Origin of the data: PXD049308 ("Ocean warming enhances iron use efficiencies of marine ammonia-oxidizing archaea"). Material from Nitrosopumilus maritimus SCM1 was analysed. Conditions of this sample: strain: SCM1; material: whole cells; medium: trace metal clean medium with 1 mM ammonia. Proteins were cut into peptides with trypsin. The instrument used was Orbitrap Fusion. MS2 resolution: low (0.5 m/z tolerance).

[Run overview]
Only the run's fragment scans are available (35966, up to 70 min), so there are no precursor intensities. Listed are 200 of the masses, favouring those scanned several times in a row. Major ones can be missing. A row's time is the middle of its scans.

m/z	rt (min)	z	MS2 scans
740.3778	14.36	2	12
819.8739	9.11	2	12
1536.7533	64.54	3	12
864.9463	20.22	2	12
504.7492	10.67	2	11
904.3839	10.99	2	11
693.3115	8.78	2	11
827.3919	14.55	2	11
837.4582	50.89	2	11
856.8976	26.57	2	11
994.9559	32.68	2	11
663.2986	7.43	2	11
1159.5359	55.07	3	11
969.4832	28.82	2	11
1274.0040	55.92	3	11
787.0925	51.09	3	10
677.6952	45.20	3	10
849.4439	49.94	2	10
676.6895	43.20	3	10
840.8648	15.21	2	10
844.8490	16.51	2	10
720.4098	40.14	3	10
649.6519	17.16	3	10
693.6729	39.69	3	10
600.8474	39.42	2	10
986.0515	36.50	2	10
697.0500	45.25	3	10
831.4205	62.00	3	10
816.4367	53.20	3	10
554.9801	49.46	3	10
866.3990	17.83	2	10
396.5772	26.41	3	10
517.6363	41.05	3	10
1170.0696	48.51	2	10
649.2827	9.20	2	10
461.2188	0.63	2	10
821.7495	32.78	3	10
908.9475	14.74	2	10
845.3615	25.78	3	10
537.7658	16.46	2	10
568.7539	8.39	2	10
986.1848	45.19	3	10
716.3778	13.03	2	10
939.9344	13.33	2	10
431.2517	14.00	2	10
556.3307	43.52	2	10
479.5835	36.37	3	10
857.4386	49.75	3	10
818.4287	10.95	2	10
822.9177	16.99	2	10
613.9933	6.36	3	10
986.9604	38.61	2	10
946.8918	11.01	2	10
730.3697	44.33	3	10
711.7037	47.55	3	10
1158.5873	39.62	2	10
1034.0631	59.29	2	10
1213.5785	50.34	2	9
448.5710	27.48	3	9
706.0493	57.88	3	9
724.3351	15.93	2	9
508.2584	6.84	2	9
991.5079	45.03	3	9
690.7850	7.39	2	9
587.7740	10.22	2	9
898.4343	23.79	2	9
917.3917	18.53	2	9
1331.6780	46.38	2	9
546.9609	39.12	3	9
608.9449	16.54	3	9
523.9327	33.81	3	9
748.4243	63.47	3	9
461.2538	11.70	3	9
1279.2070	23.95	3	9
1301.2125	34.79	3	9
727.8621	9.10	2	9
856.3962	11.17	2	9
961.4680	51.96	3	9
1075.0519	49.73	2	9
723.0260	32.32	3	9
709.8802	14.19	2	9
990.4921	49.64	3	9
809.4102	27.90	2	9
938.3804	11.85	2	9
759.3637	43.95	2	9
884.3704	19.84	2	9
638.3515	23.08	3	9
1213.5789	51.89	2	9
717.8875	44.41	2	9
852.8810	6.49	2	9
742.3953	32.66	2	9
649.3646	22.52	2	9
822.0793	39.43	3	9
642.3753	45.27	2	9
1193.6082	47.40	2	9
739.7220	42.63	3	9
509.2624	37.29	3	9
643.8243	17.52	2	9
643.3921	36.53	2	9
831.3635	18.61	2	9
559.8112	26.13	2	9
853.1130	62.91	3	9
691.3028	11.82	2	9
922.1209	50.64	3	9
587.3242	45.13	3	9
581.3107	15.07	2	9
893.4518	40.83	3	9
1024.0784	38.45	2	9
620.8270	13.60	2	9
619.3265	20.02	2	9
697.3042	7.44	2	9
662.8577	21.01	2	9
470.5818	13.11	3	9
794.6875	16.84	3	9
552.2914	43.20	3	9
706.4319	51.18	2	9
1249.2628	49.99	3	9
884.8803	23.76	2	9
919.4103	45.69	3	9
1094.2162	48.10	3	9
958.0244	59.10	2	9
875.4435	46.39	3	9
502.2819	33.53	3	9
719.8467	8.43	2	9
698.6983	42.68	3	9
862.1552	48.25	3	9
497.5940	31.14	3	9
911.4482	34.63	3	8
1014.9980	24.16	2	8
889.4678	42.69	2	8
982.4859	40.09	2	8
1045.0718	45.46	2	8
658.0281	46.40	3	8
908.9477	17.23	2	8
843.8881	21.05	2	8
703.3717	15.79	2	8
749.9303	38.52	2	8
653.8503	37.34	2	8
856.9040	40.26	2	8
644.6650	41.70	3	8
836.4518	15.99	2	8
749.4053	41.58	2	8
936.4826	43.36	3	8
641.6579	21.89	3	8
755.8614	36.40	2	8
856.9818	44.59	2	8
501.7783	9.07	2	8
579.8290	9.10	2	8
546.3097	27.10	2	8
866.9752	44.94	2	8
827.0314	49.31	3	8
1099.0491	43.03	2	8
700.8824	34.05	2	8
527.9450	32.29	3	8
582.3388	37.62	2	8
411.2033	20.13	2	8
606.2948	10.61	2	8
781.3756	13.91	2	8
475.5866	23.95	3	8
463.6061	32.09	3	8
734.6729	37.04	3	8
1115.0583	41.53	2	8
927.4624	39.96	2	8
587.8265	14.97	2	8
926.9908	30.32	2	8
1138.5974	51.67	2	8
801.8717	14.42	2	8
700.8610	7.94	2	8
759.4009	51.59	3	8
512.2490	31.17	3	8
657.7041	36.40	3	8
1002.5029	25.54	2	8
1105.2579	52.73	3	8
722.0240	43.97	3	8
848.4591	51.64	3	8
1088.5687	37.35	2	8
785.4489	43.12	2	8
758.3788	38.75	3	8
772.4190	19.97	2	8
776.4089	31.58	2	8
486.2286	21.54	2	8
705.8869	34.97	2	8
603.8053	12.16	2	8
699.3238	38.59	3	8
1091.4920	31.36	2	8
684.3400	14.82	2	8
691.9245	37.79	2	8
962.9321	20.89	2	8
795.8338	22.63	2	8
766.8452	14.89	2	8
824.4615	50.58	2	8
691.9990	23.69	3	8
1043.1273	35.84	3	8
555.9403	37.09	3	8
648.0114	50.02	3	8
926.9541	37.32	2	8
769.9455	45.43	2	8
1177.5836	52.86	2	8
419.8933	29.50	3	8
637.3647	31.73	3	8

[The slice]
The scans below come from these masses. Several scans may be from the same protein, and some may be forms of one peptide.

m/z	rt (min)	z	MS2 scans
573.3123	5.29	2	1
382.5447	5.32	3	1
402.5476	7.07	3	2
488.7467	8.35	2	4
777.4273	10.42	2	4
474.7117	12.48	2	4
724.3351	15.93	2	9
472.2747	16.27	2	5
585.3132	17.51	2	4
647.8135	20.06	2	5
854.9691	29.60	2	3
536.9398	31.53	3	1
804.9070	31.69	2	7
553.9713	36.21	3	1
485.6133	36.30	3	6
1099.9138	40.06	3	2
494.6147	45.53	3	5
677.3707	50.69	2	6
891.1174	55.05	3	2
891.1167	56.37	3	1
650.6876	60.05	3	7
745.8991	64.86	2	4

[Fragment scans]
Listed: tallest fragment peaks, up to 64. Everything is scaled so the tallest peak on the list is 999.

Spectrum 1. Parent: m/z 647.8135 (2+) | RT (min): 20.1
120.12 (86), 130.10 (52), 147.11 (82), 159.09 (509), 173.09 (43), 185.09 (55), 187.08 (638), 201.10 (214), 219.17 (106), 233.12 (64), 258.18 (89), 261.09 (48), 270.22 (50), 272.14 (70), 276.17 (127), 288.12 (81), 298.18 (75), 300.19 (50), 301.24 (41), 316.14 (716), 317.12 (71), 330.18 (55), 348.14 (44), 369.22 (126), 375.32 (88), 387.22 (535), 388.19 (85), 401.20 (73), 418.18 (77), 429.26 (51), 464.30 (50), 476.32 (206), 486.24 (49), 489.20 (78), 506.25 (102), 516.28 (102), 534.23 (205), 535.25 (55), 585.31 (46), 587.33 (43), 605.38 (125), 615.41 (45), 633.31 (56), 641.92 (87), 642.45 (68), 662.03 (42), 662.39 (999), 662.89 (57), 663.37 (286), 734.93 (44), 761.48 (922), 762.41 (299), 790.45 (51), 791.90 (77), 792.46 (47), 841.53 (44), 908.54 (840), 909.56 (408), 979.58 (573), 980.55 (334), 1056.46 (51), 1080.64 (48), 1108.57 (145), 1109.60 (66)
Peak assignments: 147.11 y1 | 276.17 y2 | 375.32 y3 | 476.32 y4 | 605.38 y5 | 662.39 y6 | 761.48 y7 | 908.54 y8 | 979.58 y9 | 1108.57 y10 | 187.08 b2 | 316.14 b3 | 387.22 b4 | 534.23 b5 | 633.31 b6 | 130.10 y1-NH3 | 258.18 y2-H2O | 587.33 y5-H2O | 298.18 b3-H2O | 369.22 b4-H2O | 516.28 b5-H2O | 615.41 b6-H2O | 159.09 a2 | 288.12 a3 | 506.25 a5 | 120.12 Imm-F | 388.19 b4 M+1 | 535.25 b5 M+1 | 762.41 y7 M+1 | 909.56 y8 M+1 | 980.55 y9 M+1 | 1109.60 y10 M+1
Likeliest peptide: DAEAFVGETVEK
Probability: 0.99

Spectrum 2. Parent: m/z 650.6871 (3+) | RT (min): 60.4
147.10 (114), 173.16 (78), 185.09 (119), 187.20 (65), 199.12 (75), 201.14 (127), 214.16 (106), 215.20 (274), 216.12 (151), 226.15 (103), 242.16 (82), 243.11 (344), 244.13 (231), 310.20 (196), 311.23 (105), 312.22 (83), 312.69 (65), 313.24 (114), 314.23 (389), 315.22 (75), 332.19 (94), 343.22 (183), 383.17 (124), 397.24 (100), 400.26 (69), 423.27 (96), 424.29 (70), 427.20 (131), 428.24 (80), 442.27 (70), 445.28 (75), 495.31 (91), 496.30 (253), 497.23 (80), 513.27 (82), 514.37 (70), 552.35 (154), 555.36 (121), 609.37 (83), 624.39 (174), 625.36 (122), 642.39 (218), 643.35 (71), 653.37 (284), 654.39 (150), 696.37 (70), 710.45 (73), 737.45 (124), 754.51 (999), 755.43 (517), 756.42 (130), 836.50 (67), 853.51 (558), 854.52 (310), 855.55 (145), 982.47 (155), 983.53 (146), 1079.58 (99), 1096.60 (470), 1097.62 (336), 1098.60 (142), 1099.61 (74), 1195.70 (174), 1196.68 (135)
Peak assignments: 147.10 y1 | 310.20 y2 | 423.27 y3 | 552.35 y4 | 653.37 y5 | 754.51 y6 | 853.51 y7 | 982.47 y8 | 1096.60 y9 | 1195.70 y10 | 243.11 b2 | 314.23 b3 | 427.20 b4 | 555.36 b5 | 642.39 b6 | 624.39 b6-H2O | 215.20 a2 | 737.45 b7-H2O or y6-NH3 | 1079.58 b10-H2O or y9-NH3 | 643.35 b6 M+1 | 654.39 y5 M+1
Likeliest peptide: LEALQSIVNEVTTELYK
Probability: 0.99

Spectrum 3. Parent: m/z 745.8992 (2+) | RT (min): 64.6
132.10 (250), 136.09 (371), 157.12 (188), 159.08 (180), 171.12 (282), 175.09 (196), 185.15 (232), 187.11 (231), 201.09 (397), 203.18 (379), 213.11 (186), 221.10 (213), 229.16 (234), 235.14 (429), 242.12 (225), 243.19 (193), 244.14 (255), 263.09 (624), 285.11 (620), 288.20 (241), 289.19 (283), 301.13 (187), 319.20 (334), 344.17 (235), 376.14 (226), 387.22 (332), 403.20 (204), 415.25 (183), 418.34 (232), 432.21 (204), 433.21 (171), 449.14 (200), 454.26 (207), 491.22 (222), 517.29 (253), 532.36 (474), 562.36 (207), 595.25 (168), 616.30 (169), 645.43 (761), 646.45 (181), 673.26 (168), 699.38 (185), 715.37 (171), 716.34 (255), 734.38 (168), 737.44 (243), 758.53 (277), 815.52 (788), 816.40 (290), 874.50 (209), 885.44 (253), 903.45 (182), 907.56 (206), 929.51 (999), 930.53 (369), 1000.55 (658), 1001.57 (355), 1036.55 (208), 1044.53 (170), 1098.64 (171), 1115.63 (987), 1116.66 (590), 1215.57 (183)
Peak assignments: 319.20 y3 | 418.34 y4 | 532.36 y5 | 645.43 y6 | 758.53 y7 | 815.52 y8 | 929.51 y9 | 1000.55 y10 | 1115.63 y11 | 263.09 b2 | 376.14 b3 | 491.22 b4 | 562.36 b5 | 1098.64 y11-NH3 | 715.37 b7-H2O | 716.34 b7-NH3 | 235.14 a2 | 646.45 y6 M+1 | 816.40 y8 M+1 | 930.53 y9 M+1 | 1001.57 y10 M+1 | 1116.66 y11 M+1
Likeliest peptide: FDIDANGIINVTAK
Probability: 0.99

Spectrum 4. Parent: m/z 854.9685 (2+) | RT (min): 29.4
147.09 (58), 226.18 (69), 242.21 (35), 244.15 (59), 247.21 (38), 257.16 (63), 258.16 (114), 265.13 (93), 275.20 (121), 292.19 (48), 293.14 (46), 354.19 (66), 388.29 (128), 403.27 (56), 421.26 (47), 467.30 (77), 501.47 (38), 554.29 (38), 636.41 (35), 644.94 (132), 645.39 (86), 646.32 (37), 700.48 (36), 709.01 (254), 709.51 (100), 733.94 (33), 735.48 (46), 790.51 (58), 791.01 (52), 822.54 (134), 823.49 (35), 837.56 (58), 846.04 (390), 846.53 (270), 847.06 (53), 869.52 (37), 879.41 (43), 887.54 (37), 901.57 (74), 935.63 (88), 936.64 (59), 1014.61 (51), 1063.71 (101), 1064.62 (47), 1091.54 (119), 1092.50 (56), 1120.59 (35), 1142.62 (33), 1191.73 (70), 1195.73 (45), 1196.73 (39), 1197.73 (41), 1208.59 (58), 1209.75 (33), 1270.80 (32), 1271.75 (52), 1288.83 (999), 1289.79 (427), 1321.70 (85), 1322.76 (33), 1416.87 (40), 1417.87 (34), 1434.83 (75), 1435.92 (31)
Peak assignments: 147.09 y1 | 388.29 y3 | 501.47 y4 | 735.48 y6 | 822.54 y7 | 935.63 y8 | 1063.71 y9 | 1191.73 y10 | 1288.83 y11 | 644.94 y11++ | 709.01 y12++ | 790.51 y13++ | 293.14 b2 | 421.26 b3 | 887.54 b7 | 1208.59 b10 | 1321.70 b11 | 1434.83 b12 | 257.16 y2-H2O | 258.16 y2-NH3 | 1270.80 y11-H2O | 1271.75 y11-NH3 | 403.27 b3-H2O | 869.52 b7-H2O | 265.13 a2 | 275.20 y2 or b2-H2O | 846.04 parent-H2O++ | 823.49 y7 M+1 | 936.64 y8 M+1 | 1064.62 y9 M+1 | 1209.75 b10 M+1 | 1289.79 y11 M+1 | 1322.76 b11 M+1 | 1435.92 b12 M+1
Likeliest peptide: EYKPQQISSFILQK
Probability: 0.99

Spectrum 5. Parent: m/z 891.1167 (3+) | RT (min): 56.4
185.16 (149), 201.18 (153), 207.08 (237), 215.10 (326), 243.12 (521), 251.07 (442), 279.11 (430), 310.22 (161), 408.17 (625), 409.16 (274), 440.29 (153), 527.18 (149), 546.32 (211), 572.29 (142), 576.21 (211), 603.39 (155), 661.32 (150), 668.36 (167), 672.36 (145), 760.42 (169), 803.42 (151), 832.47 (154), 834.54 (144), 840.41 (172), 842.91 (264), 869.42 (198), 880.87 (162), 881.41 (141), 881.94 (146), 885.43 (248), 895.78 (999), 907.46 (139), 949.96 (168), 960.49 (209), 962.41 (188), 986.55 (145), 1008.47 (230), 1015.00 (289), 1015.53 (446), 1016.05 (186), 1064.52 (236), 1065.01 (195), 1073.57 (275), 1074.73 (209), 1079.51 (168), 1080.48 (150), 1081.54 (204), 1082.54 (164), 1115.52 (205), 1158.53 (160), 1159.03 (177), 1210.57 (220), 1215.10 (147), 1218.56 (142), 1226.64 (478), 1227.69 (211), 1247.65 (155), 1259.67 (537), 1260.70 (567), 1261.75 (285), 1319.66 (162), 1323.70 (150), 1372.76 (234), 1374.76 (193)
Peak assignments: 546.32 y6 | 661.32 y7 | 869.42 y9 | 1226.64 y12 | 834.54 y16++ | 949.96 y18++ | 1015.00 y19++ | 1064.52 y20++ | 1115.52 y21++ | 1159.03 y22++ | 1215.10 y23++ | 243.12 b2 | 1218.56 b11 | 201.18 y2-NH3 | 986.55 b9-H2O | 215.10 a2
Likeliest peptide: IELSTVMETDVNLPFIAHDPSSGAK
Probability: 0.99

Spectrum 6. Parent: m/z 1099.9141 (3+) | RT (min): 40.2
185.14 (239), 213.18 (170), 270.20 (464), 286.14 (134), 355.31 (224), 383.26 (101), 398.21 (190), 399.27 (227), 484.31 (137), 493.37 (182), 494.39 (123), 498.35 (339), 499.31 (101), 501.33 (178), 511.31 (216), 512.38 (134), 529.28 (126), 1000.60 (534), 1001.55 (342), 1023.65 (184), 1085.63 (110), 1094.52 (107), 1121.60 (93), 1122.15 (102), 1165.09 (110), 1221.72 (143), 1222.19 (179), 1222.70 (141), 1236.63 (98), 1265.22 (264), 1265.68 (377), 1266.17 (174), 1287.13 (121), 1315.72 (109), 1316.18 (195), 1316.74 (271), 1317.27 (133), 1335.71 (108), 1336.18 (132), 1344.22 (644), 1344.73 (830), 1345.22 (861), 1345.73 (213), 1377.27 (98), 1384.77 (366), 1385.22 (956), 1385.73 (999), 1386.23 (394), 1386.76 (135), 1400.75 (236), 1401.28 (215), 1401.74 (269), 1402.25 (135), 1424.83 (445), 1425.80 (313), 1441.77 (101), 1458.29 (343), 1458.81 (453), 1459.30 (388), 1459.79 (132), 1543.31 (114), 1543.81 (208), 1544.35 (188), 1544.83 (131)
Peak assignments: 1000.60 y11 | 1424.83 y15 | 1085.63 y23++ | 1165.09 y25++ | 1221.72 y26++ | 1265.22 y27++ | 1315.72 y28++ | 1344.22 y29++ | 1400.75 y30++ | 1458.29 y31++ | 1543.31 y33++ | 213.18 b2 | 270.20 b3 | 383.26 b4 | 498.35 b5 | 185.14 a2 | 355.31 a4 | 499.31 b5 M+1 | 1001.55 y11 M+1 | 1425.80 y15 M+1
Likeliest peptide: VIGIDLGTSNSAAAVMMGGKPTIIPAAEGQTAAGK
Probability: 0.90

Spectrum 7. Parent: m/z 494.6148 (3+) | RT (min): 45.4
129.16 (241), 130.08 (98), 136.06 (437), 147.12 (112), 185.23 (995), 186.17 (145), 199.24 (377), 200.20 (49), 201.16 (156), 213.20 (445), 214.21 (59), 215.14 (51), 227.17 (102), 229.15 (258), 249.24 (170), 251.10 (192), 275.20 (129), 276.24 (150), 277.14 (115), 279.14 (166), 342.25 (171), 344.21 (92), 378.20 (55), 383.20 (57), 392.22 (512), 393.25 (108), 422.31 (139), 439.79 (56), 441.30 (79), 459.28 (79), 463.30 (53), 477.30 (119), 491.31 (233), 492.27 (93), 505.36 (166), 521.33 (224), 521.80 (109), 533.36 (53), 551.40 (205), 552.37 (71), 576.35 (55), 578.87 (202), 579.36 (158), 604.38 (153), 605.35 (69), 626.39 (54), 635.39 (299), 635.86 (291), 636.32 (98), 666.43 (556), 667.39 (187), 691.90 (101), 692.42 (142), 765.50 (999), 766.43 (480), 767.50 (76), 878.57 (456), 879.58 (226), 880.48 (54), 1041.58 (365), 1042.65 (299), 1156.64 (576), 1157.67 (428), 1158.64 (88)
Peak assignments: 147.12 y1 | 275.20 y2 | 422.31 y3 | 551.40 y4 | 276.24 y4++ | 666.43 y5 | 765.50 y6 | 383.20 y6++ | 878.57 y7 | 439.79 y7++ | 1041.58 y8 | 521.33 y8++ | 1156.64 y9 | 578.87 y9++ | 635.39 y10++ | 691.90 y11++ | 213.20 b2 | 441.30 b4 | 604.38 b5 | 129.16 y1-H2O | 533.36 y4-H2O | 626.39 y10-H2O++ | 185.23 a2 | 576.35 a5 | 136.06 Imm-Y | 552.37 y4 M+1 | 605.35 b5 M+1 | 667.39 y5 M+1 | 766.43 y6 M+1 | 879.58 y7 M+1 | 1157.67 y9 M+1
Likeliest peptide: VLIDYIVDEFKK
Probability: 0.99

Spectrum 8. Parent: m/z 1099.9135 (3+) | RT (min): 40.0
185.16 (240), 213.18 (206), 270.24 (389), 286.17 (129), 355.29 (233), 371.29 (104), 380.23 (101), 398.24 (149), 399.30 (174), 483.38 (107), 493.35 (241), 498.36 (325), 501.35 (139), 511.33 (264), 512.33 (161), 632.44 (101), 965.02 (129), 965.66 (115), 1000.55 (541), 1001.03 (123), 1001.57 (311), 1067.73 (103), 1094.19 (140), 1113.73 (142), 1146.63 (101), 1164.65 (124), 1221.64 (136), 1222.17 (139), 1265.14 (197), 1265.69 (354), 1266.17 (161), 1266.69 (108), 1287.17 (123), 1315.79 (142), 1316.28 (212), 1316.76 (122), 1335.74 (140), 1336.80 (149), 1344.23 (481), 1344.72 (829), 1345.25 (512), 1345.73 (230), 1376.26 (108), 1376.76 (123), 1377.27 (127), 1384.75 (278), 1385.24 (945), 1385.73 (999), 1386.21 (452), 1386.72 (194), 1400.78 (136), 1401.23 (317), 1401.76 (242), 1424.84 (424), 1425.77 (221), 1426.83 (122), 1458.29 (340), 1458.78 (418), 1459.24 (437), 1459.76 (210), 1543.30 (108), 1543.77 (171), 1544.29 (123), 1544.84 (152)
The same precursor as scan 6 and at about the same time. Shared peaks include that scan's y25++, y26++, y27++, y28++, y29++, y30++, y31++ and y33++.
Peak assignments: 632.44 y7 | 1000.55 y11 | 1113.73 y12 | 1424.84 y15 | 965.02 y20++ | 1164.65 y25++ | 1221.64 y26++ | 1265.14 y27++ | 1315.79 y28++ | 1344.23 y29++ | 1400.78 y30++ | 1458.29 y31++ | 1543.77 y33++ | 213.18 b2 | 270.24 b3 | 498.36 b5 | 185.16 a2 | 355.29 a4 | 1094.19 parent-H2O+++ | 1425.77 y15 M+1
Likeliest peptide: VIGIDLGTSNSAAAVMMGGKPTIIPAAEGQTAAGK
Probability: 0.90

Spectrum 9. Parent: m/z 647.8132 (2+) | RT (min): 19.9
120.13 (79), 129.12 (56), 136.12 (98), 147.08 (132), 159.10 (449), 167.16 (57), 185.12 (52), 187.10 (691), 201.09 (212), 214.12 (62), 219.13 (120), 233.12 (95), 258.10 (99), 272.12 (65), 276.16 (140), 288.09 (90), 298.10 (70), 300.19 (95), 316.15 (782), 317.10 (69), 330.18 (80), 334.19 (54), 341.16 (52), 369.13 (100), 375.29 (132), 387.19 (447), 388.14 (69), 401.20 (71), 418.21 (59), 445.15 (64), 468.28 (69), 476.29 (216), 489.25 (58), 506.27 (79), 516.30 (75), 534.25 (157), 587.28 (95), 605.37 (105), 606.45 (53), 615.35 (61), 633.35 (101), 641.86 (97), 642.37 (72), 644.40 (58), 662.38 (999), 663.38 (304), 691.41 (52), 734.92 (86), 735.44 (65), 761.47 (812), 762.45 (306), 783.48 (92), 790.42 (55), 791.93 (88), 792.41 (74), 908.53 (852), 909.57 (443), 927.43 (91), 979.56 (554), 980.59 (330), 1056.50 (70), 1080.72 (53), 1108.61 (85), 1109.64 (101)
The same precursor as scan 1 and at about the same time. Recurring here: that scan's y3, y4, y5, y6, y7, y8, y9 and y10.
Peak assignments: 147.08 y1 | 276.16 y2 | 375.29 y3 | 476.29 y4 | 605.37 y5 | 662.38 y6 | 761.47 y7 | 908.53 y8 | 979.56 y9 | 1108.61 y10 | 187.10 b2 | 316.15 b3 | 387.19 b4 | 534.25 b5 | 633.35 b6 | 129.12 y1-H2O | 258.10 y2-H2O | 587.28 y5-H2O | 644.40 y6-H2O | 298.10 b3-H2O | 369.13 b4-H2O | 516.30 b5-H2O | 615.35 b6-H2O | 159.10 a2 | 288.09 a3 | 506.27 a5 | 120.13 Imm-F | 388.14 b4 M+1 | 606.45 y5 M+1 | 663.38 y6 M+1 | 762.45 y7 M+1 | 909.57 y8 M+1 | 980.59 y9 M+1
Likeliest peptide: DAEAFVGETVEK
Probability: 0.99

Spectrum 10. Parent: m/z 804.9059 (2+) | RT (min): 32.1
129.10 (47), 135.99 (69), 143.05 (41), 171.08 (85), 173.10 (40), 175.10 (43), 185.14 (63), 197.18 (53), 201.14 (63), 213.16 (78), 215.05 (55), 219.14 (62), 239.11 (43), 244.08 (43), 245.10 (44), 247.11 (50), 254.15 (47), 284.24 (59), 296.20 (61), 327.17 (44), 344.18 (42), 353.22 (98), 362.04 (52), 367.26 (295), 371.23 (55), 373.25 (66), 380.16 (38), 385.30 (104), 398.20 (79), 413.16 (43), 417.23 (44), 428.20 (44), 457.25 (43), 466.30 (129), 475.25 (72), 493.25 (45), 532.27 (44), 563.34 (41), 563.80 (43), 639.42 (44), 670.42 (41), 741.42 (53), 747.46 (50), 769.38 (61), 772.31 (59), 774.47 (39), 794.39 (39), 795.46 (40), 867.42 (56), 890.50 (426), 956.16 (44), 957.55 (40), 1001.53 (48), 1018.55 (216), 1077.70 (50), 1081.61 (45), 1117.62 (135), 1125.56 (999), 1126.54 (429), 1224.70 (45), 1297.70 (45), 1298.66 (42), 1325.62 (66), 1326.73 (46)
Peak assignments: 175.10 y1 | 417.23 y3 | 532.27 y4 | 794.39 y6 | 957.55 y7 | 1125.56 y9 | 1224.70 y10 | 1325.62 y11 | 769.38 y13++ | 171.08 b2 | 284.24 b3 | 385.30 b4 | 1077.70 b10 | 367.26 b4-H2O | 466.30 b5-H2O | 1126.54 y9 M+1 | 1326.73 y11 M+1
Likeliest peptide: AVITVPAYFDDNQR
Probability: 0.99

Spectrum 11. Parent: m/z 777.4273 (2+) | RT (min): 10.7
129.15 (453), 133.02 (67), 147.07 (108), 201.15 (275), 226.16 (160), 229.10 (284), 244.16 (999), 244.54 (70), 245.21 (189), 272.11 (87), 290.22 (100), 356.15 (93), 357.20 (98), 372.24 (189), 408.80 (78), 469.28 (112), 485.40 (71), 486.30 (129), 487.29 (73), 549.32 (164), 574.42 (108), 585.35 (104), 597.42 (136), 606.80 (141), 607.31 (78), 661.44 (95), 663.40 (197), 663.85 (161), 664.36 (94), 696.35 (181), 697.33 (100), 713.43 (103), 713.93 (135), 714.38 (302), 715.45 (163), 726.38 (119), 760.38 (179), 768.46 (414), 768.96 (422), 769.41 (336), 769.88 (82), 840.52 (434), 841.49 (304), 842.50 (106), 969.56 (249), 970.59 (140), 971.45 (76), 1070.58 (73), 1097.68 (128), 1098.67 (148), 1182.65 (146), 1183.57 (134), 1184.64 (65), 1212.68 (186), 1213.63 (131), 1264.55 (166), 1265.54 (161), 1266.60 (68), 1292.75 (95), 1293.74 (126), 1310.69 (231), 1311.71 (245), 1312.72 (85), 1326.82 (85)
Peak assignments: 147.07 y1 | 244.16 y2 | 372.24 y3 | 485.40 y4 | 840.52 y7 | 969.56 y8 | 1097.68 y9 | 549.32 y9++ | 1212.68 y10 | 606.80 y10++ | 663.40 y11++ | 229.10 b2 | 585.35 b5 | 714.38 b6 | 1182.65 b10 | 1310.69 b11 | 129.15 y1-H2O | 226.16 y2-H2O | 597.42 y5-NH3 | 726.38 y6-NH3 | 696.35 b6-H2O | 1292.75 b11-H2O | 1293.74 b11-NH3 | 201.15 a2 | 768.46 parent-H2O++ | 715.45 b6 M+1 | 841.49 y7 M+1 | 970.59 y8 M+1 | 1183.57 b10 M+1 | 1213.63 y10 M+1
Likeliest peptide: EVLDKEPEELKPK
Probability: 0.99

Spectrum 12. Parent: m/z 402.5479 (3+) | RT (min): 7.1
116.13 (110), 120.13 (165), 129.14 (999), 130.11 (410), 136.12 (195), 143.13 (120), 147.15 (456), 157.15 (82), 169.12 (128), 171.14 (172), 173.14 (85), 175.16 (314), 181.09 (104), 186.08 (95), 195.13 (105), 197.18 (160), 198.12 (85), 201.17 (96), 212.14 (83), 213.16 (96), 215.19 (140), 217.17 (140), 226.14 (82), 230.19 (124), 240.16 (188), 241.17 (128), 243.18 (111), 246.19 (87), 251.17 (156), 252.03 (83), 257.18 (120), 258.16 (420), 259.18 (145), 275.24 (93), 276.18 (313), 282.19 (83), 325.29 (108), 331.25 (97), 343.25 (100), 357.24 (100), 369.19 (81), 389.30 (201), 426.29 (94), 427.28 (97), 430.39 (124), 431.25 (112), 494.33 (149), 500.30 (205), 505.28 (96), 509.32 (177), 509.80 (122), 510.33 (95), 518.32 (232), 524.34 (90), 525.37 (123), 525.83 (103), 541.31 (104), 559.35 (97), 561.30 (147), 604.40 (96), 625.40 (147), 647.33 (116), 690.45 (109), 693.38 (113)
Peak assignments: 147.15 y1 | 276.18 y2 | 389.30 y3 | 518.32 y4 | 647.33 y5 | 230.19 b2 | 343.25 b3 | 430.39 b4 | 559.35 b5 | 129.14 y1-H2O | 258.16 y2-H2O | 500.30 y4-H2O | 212.14 b2-H2O | 213.16 b2-NH3 | 325.29 b3-H2O
Likeliest peptide: TKLSEEEIEK
Probability: 0.99

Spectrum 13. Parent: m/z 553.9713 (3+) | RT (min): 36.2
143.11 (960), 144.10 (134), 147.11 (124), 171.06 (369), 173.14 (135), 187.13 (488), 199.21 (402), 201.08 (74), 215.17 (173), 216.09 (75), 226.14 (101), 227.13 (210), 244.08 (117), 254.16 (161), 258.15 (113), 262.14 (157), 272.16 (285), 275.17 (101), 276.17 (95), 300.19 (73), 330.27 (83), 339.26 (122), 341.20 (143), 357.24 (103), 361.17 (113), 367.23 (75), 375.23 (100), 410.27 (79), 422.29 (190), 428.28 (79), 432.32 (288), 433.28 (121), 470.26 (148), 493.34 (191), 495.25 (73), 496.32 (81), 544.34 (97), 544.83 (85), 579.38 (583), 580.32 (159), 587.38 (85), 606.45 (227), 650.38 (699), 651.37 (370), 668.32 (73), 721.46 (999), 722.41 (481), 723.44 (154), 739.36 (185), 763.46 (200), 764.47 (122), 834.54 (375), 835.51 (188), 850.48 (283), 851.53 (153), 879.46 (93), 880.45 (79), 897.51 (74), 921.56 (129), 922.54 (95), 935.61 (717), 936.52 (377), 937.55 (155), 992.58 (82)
Peak assignments: 147.11 y1 | 262.14 y2 | 375.23 y3 | 432.32 y4 | 579.38 y5 | 650.38 y6 | 763.46 y7 | 850.48 y8 | 921.56 y9 | 992.58 y10 | 227.13 b2 | 341.20 b3 | 470.26 b4 | 668.32 b6 | 739.36 b7 | 897.51 b9 | 357.24 y3-H2O | 721.46 b7-H2O | 879.46 b9-H2O | 199.21 a2 | 580.32 y5 M+1 | 651.37 y6 M+1 | 722.41 b7-H2O M+1 | 764.47 y7 M+1 | 851.53 y8 M+1 | 922.54 y9 M+1
Likeliest peptide: IINEPTAASLAFGLDK
Probability: 0.99

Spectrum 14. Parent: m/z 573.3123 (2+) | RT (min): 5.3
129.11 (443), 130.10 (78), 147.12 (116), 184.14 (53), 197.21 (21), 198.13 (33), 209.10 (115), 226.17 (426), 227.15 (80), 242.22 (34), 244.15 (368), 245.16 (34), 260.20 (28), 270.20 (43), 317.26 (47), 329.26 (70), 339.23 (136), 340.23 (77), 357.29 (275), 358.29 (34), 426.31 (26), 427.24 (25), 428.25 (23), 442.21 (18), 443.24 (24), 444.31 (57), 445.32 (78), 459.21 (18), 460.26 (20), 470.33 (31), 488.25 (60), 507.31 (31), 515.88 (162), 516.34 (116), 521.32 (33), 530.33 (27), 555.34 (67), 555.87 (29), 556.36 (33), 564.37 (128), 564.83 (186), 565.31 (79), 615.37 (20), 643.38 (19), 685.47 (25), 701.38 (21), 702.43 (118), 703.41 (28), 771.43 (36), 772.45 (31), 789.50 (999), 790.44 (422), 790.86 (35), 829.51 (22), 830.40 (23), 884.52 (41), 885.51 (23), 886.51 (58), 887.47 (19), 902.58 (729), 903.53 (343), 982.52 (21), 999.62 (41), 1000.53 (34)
Peak assignments: 147.12 y1 | 260.20 y2 | 317.26 y3 | 445.32 y4 | 702.43 y6 | 789.50 y7 | 902.58 y8 | 515.88 y9++ | 244.15 b2 | 357.29 b3 | 444.31 b4 | 701.38 b6 | 829.51 b7 | 886.51 b8 | 999.62 b9 | 129.11 y1-H2O | 242.22 y2-H2O | 685.47 y6-NH3 | 771.43 y7-H2O | 884.52 y8-H2O | 226.17 b2-H2O | 339.23 b3-H2O | 426.31 b4-H2O | 555.34 b5-NH3 | 982.52 b9-NH3 | 329.26 a3 | 564.37 parent-H2O++ | 358.29 b3 M+1 | 703.41 y6 M+1 | 790.44 y7 M+1 | 887.47 b8 M+1 | 903.53 y8 M+1
Likeliest peptide: DKISQEQGIK
Probability: 0.99

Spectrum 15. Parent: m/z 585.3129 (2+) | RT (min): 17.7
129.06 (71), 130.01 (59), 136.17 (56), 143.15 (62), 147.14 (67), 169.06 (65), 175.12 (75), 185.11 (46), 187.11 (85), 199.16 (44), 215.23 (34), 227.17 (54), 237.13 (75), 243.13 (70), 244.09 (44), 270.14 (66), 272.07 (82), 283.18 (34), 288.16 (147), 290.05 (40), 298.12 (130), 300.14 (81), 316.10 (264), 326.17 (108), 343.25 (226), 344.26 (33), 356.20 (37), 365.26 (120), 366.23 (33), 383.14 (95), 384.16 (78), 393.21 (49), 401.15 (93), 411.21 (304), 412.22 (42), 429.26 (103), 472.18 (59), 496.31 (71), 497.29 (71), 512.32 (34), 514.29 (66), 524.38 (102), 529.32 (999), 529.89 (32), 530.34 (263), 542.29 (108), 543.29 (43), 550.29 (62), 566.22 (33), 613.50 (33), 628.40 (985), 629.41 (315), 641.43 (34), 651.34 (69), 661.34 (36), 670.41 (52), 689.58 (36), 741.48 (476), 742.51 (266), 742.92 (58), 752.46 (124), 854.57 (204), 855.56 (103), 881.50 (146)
Peak assignments: 175.12 y1 | 343.25 y3 | 472.18 y4 | 529.32 y5 | 628.40 y6 | 741.48 y7 | 854.57 y8 | 187.11 b2 | 316.10 b3 | 429.26 b4 | 542.29 b5 | 641.43 b6 | 326.17 y3-NH3 | 169.06 b2-H2O | 298.12 b3-H2O | 411.21 b4-H2O | 524.38 b5-H2O | 288.16 a3 | 401.15 a4 | 514.29 a5 | 670.41 a7 | 543.29 b5 M+1 | 629.41 y6 M+1 | 742.51 y7 M+1 | 855.56 y8 M+1
Likeliest peptide: EGELLVGEPAR
Probability: 0.99

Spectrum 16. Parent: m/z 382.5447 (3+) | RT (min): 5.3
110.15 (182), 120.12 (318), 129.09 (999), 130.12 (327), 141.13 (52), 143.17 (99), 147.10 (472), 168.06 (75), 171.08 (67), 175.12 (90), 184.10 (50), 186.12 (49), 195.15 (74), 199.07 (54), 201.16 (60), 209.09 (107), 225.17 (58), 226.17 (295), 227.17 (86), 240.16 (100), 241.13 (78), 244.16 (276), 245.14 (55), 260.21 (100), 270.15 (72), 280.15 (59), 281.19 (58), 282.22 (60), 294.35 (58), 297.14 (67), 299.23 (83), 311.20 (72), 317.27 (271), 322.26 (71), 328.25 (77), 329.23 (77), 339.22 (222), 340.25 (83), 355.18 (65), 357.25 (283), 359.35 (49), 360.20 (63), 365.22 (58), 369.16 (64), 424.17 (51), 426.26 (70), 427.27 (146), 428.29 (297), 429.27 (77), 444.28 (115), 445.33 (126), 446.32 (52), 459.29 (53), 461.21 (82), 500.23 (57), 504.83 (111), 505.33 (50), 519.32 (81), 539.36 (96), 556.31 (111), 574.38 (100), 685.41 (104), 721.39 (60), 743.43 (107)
Same neutral mass as scan 14, at another charge and at about the same time. The peaks in common include scan 14's b2, b3, b4, y1, y2, y3 and y4.
Peak assignments: 147.10 y1 | 260.21 y2 | 317.27 y3 | 445.33 y4 | 574.38 y5 | 244.16 b2 | 357.25 b3 | 444.28 b4 | 129.09 y1-H2O | 299.23 y3-H2O | 428.29 y4-NH3 | 556.31 y5-H2O | 685.41 y6-NH3 | 226.17 b2-H2O | 339.22 b3-H2O | 426.26 b4-H2O | 329.23 a3 | 427.27 b4-NH3 or y4-H2O | 429.27 y4-NH3 M+1 | 446.32 y4 M+1
Likeliest peptide: DKISQEQGIK
Probability: 0.99

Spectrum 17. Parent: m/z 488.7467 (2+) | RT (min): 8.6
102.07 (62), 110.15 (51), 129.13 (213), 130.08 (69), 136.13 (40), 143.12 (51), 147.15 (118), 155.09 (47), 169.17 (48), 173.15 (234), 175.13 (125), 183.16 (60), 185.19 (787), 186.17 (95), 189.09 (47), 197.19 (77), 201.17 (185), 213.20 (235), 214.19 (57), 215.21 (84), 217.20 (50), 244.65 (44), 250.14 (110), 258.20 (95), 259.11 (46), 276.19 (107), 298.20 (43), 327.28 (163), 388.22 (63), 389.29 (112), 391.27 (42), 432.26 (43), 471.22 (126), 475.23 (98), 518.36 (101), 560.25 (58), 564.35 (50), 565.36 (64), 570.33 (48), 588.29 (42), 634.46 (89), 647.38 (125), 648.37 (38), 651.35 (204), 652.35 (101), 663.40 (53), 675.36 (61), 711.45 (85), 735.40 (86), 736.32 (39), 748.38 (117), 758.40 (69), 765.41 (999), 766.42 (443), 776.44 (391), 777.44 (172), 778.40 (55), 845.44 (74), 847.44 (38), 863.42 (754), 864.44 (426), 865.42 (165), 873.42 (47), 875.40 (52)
Compared with scan 12, the neutral mass is about 229.14 Da lighter. The peaks in common include scan 12's y1, y2, y3, y4 and y5. Moved by the same mass: scan 12's b4 to 201.17 (b2 here).
Peak assignments: 147.15 y1 | 276.19 y2 | 389.29 y3 | 518.36 y4 | 647.38 y5 | 776.44 y6 | 863.42 y7 | 432.26 y7++ | 201.17 b2 | 588.29 b5 | 129.13 y1-H2O | 258.20 y2-H2O | 758.40 y6-H2O | 845.44 y7-H2O | 183.16 b2-H2O | 570.33 b5-H2O | 173.15 a2 | 560.25 a5 | 648.37 y5 M+1 | 777.44 y6 M+1 | 864.44 y7 M+1
Likeliest peptide: LSEEEIEK
Probability: 0.99

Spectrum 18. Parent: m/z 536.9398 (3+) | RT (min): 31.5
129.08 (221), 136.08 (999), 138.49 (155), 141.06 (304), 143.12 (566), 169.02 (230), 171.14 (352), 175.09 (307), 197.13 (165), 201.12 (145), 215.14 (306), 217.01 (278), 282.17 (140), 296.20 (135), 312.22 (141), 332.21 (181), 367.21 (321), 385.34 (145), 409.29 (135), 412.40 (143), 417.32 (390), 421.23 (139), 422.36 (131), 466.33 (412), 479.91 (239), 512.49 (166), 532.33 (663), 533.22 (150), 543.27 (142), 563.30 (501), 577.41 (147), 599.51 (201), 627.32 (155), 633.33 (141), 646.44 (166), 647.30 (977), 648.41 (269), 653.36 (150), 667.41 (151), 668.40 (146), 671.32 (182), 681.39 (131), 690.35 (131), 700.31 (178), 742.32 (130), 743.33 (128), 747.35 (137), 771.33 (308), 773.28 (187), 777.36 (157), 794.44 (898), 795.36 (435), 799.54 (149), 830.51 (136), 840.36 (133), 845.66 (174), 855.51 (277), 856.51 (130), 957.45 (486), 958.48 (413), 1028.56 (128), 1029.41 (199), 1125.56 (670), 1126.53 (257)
The same neutral mass as scan 10, at another charge. Shared peaks include that scan's b2, b4, y1, y3, y4, y6, y7 and y9.
Peak assignments: 175.09 y1 | 417.32 y3 | 532.33 y4 | 647.30 y5 | 794.44 y6 | 957.45 y7 | 1028.56 y8 | 1125.56 y9 | 563.30 y9++ | 171.14 b2 | 385.34 b4 | 777.36 y6-NH3 | 466.33 b5-H2O | 143.12 a2 | 136.08 Imm-Y | 533.22 y4 M+1 | 648.41 y5 M+1 | 795.36 y6 M+1 | 1126.53 y9 M+1
Likeliest peptide: AVITVPAYFDDNQR
Probability: 0.99

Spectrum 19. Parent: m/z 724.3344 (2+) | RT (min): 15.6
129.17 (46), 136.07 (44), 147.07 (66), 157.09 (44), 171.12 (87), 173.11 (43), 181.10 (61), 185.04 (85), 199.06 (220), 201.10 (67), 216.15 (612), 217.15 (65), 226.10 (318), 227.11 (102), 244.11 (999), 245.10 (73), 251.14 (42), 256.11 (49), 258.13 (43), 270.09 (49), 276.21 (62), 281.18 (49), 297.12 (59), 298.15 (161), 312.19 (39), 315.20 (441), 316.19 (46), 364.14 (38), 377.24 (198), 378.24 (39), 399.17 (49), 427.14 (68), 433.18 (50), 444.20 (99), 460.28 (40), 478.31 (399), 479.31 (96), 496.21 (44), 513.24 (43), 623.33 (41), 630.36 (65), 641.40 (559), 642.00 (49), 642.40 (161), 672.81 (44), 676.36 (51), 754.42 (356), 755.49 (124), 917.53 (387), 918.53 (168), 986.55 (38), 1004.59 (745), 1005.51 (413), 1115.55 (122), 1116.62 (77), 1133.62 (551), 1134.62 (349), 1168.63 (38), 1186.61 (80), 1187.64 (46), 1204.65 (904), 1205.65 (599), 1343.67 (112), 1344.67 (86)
Peak assignments: 147.07 y1 | 276.21 y2 | 377.24 y3 | 478.31 y4 | 641.40 y5 | 754.42 y6 | 917.53 y7 | 1004.59 y8 | 1133.62 y9 | 1204.65 y10 | 244.11 b2 | 315.20 b3 | 444.20 b4 | 129.17 y1-H2O | 258.13 y2-H2O | 460.28 y4-H2O | 623.33 y5-H2O | 986.55 y8-H2O | 1115.55 y9-H2O | 1186.61 y10-H2O | 226.10 b2-H2O | 297.12 b3-H2O | 298.15 b3-NH3 | 427.14 b4-NH3 | 513.24 b5-H2O | 676.36 b6-H2O | 216.15 a2 | 136.07 Imm-Y | 378.24 y3 M+1 | 479.31 y4 M+1 | 755.49 y6 M+1 | 918.53 y7 M+1 | 1005.51 y8 M+1 | 1134.62 y9 M+1 | 1205.65 y10 M+1
Likeliest peptide: NEAESYIYTTEK
Probability: 0.99

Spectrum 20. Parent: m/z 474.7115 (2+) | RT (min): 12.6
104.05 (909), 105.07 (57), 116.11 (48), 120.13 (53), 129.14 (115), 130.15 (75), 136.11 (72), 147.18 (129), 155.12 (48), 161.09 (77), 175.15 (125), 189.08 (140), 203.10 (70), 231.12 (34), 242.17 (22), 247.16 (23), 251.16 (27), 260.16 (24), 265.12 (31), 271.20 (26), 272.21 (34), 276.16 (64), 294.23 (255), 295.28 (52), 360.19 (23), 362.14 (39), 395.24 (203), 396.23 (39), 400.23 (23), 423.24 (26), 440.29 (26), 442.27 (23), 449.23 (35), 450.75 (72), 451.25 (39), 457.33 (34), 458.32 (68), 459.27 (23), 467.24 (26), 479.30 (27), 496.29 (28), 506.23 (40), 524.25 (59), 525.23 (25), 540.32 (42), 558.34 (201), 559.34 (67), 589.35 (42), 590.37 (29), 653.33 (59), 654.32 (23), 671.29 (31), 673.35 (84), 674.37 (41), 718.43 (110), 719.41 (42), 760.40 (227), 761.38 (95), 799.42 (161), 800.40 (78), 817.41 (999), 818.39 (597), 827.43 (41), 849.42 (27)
Peak assignments: 147.18 y1 | 294.23 y2 | 395.24 y3 | 558.34 y4 | 673.35 y5 | 760.40 y6 | 817.41 y7 | 189.08 b2 | 129.14 y1-H2O | 540.32 y4-H2O | 799.42 y7-H2O | 161.09 a2 | 120.13 Imm-F | 136.11 Imm-Y | 396.23 y3 M+1 | 559.34 y4 M+1 | 674.37 y5 M+1 | 761.38 y6 M+1 | 818.39 y7 M+1
Likeliest peptide: MGSDYTFK
Probability: 0.99

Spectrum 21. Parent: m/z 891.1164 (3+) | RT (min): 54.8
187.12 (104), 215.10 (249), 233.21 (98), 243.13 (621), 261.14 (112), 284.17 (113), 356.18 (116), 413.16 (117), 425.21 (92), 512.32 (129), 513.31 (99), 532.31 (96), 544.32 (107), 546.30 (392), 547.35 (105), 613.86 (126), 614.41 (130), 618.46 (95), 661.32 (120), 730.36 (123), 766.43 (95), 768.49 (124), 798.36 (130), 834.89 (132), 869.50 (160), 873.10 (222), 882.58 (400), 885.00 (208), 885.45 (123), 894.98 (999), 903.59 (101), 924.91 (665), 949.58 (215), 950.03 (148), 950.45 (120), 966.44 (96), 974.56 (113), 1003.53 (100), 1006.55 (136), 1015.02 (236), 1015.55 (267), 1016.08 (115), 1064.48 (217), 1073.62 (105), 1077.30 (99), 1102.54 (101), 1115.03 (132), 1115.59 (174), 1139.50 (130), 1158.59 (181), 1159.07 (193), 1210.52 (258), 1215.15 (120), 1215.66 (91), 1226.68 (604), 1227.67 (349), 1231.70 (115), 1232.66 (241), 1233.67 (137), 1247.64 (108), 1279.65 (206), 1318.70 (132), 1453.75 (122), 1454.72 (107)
The same precursor as scan 5, but 2 min earlier. Recurring here: that scan's y12, y16++, y18++, y19++, y20++, y21++, y22++ and y23++.
Peak assignments: 546.30 y6 | 661.32 y7 | 798.36 y8 | 869.50 y9 | 1226.68 y12 | 613.86 y12++ | 1453.75 y14 | 834.89 y16++ | 885.00 y17++ | 949.58 y18++ | 1015.02 y19++ | 1064.48 y20++ | 1115.03 y21++ | 1158.59 y22++ | 1215.15 y23++ | 1279.65 y24++ | 243.13 b2 | 356.18 b3 | 544.32 b5 | 903.59 b8 | 425.21 b4-H2O | 215.10 a2 | 547.35 y6 M+1 | 1454.72 y14 M+1
Likeliest peptide: IELSTVMETDVNLPFIAHDPSSGAK
Probability: 0.99

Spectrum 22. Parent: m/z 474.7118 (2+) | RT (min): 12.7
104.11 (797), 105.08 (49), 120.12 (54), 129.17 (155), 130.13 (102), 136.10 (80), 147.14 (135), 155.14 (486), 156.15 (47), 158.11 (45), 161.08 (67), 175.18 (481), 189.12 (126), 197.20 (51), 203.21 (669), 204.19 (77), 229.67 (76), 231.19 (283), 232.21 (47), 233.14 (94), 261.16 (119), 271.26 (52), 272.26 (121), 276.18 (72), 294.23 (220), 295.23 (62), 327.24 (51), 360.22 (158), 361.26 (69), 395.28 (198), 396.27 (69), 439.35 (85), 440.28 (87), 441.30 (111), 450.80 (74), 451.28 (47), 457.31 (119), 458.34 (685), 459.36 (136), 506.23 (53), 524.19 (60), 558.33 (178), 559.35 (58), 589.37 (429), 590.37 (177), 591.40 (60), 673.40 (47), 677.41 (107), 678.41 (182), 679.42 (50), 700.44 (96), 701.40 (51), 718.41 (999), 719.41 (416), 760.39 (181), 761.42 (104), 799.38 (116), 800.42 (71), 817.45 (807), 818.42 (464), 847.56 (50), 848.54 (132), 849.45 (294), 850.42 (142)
Same precursor as scan 20 and at about the same time. Recurring here: scan 20's b2, y1, y2, y3, y4, y5, y6 and y7.
Peak assignments: 147.14 y1 | 294.23 y2 | 395.28 y3 | 558.33 y4 | 673.40 y5 | 760.39 y6 | 817.45 y7 | 189.12 b2 | 129.17 y1-H2O | 799.38 y7-H2O | 161.08 a2 | 120.12 Imm-F | 136.10 Imm-Y | 396.27 y3 M+1 | 559.35 y4 M+1 | 761.42 y6 M+1 | 818.42 y7 M+1
Likeliest peptide: MGSDYTFK
Probability: 0.99

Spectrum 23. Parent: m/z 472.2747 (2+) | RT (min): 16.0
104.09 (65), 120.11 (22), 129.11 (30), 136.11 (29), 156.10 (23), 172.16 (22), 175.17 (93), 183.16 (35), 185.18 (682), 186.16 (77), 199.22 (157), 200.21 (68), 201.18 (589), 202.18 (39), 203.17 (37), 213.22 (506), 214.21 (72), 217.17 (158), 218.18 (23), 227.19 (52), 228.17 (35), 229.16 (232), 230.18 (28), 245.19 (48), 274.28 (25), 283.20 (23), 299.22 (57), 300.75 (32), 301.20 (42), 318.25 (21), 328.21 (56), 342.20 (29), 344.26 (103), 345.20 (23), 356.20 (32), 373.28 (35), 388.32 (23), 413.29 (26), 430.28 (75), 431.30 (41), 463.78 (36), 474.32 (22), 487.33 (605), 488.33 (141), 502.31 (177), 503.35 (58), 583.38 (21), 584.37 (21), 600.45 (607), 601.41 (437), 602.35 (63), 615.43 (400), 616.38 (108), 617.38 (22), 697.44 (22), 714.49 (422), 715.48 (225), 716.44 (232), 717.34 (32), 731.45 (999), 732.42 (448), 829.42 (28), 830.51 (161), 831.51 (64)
Peak assignments: 175.17 y1 | 373.28 y3 | 430.28 y4 | 487.33 y5 | 600.45 y6 | 300.75 y6++ | 731.45 y7 | 830.51 y8 | 213.22 b2 | 344.26 b3 | 356.20 y3-NH3 | 413.29 y4-NH3 | 583.38 y6-NH3 | 185.18 a2 | 104.09 Imm-M | 488.33 y5 M+1 | 732.42 y7 M+1 | 831.51 y8 M+1
Likeliest peptide: IVMIGGPTR
Probability: 0.99

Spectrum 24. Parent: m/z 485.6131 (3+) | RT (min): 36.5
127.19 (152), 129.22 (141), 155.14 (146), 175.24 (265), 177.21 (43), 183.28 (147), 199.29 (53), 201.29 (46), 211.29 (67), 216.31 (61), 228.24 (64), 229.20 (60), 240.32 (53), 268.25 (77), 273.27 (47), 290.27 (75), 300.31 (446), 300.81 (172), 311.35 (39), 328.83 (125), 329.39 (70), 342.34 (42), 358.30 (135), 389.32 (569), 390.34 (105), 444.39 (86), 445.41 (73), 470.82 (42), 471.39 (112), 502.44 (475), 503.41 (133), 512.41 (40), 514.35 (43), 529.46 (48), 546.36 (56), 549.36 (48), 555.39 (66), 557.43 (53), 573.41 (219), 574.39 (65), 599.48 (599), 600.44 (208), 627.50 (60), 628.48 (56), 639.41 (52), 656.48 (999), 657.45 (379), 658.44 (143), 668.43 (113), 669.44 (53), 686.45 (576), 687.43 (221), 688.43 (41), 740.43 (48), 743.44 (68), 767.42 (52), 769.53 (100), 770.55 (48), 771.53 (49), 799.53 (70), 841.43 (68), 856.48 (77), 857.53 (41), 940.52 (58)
Peak assignments: 175.24 y1 | 290.27 y2 | 389.32 y3 | 502.44 y4 | 599.48 y5 | 300.31 y5++ | 656.48 y6 | 328.83 y6++ | 769.53 y7 | 216.31 b2 | 329.39 b3 | 444.39 b4 | 573.41 b5 | 686.45 b6 | 799.53 b7 | 273.27 y2-NH3 | 639.41 y6-NH3 | 199.29 b2-NH3 | 311.35 b3-H2O | 668.43 b6-H2O | 390.34 y3 M+1 | 503.41 y4 M+1 | 574.39 b5 M+1 | 600.44 y5 M+1 | 657.45 y6 M+1 | 687.43 b6 M+1 | 770.55 y7 M+1
Likeliest peptide: SKLDELIGPIVDR
Probability: 0.99

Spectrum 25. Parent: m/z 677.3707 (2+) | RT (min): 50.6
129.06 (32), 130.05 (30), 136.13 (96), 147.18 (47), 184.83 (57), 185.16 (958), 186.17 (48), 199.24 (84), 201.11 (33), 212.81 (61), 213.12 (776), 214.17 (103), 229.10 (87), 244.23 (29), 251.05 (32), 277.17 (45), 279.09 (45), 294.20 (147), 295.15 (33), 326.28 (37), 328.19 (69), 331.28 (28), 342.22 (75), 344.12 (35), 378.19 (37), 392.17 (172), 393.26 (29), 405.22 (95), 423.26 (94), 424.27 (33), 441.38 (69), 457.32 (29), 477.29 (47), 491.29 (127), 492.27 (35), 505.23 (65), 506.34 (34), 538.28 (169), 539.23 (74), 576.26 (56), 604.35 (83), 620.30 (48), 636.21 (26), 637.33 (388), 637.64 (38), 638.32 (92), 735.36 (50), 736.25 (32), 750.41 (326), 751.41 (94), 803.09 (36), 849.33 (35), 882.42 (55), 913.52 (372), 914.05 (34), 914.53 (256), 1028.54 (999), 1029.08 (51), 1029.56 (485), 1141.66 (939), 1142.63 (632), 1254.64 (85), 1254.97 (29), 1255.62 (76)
Compared with scan 7, the neutral mass is about 128.10 Da lighter. The peaks in common include that scan's b2, b4, b5 and y1. Shifted by that mass: that scan's y3 to 294.20 (y2 here), y5 to 538.28 (y4 here), y6 to 637.33 (y5 here), y7 to 750.41 (y6 here), y8 to 913.52 (y7 here).
Peak assignments: 147.18 y1 | 294.20 y2 | 538.28 y4 | 637.33 y5 | 750.41 y6 | 913.52 y7 | 457.32 y7++ | 1028.54 y8 | 1141.66 y9 | 1254.64 y10 | 213.12 b2 | 326.28 b3 | 441.38 b4 | 604.35 b5 | 129.06 y1-H2O | 277.17 y2-NH3 | 405.22 y3-H2O | 620.30 y5-NH3 | 185.16 a2 | 423.26 y3 or b4-H2O | 136.13 Imm-Y | 539.23 y4 M+1 | 751.41 y6 M+1 | 1142.63 y9 M+1
Likeliest peptide: VLIDYIVDEFK
Probability: 0.99

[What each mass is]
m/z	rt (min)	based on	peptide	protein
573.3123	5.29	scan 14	DKISQEQGIK	dnaK
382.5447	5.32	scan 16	DKISQEQGIK	dnaK
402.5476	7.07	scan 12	TKLSEEEIEK	dnaK
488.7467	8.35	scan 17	LSEEEIEK	dnaK
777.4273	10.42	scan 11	EVLDKEPEELKPK	dnaK
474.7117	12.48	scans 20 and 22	MGSDYTFK	dnaK
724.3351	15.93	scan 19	NEAESYIYTTEK	dnaK
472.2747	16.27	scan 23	IVMIGGPTR	dnaK
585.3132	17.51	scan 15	EGELLVGEPAR	dnaK
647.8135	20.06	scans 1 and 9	DAEAFVGETVEK	dnaK
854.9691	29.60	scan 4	EYKPQQISSFILQK	dnaK
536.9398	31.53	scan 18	AVITVPAYFDDNQR	dnaK
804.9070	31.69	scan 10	AVITVPAYFDDNQR	dnaK
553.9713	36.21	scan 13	IINEPTAASLAFGLDK	dnaK
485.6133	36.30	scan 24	SKLDELIGPIVDR	dnaK
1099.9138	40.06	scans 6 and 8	VIGIDLGTSNSAAAVMMGGKPTIIPAAEGQTAAGK	dnaK
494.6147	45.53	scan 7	VLIDYIVDEFKK	dnaK
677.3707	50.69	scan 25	VLIDYIVDEFK	dnaK
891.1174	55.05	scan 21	IELSTVMETDVNLPFIAHDPSSGAK	dnaK
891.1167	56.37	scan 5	IELSTVMETDVNLPFIAHDPSSGAK	dnaK
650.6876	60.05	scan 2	LEALQSIVNEVTTELYK	dnaK
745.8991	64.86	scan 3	FDIDANGIINVTAK	dnaK

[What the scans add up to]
- Scans 1, 2, 3, 4, 5, 6, 7, 8, 9, 10, 11, 12, 13, 14, 15, 16, 17, 18, 19, 20, 21, 22, 23, 24 and 25: 19 peptides of Chaperone protein DnaK (dnaK, A9A135). These scans cover residues 4-38, 49-59, 77-84, 89-102, 106-131, 148-163, 211-222, 247-271, 280-292, 314-322, 454-467, 483-492, 515-526, 534-543 and 553-582 of its 636 residues.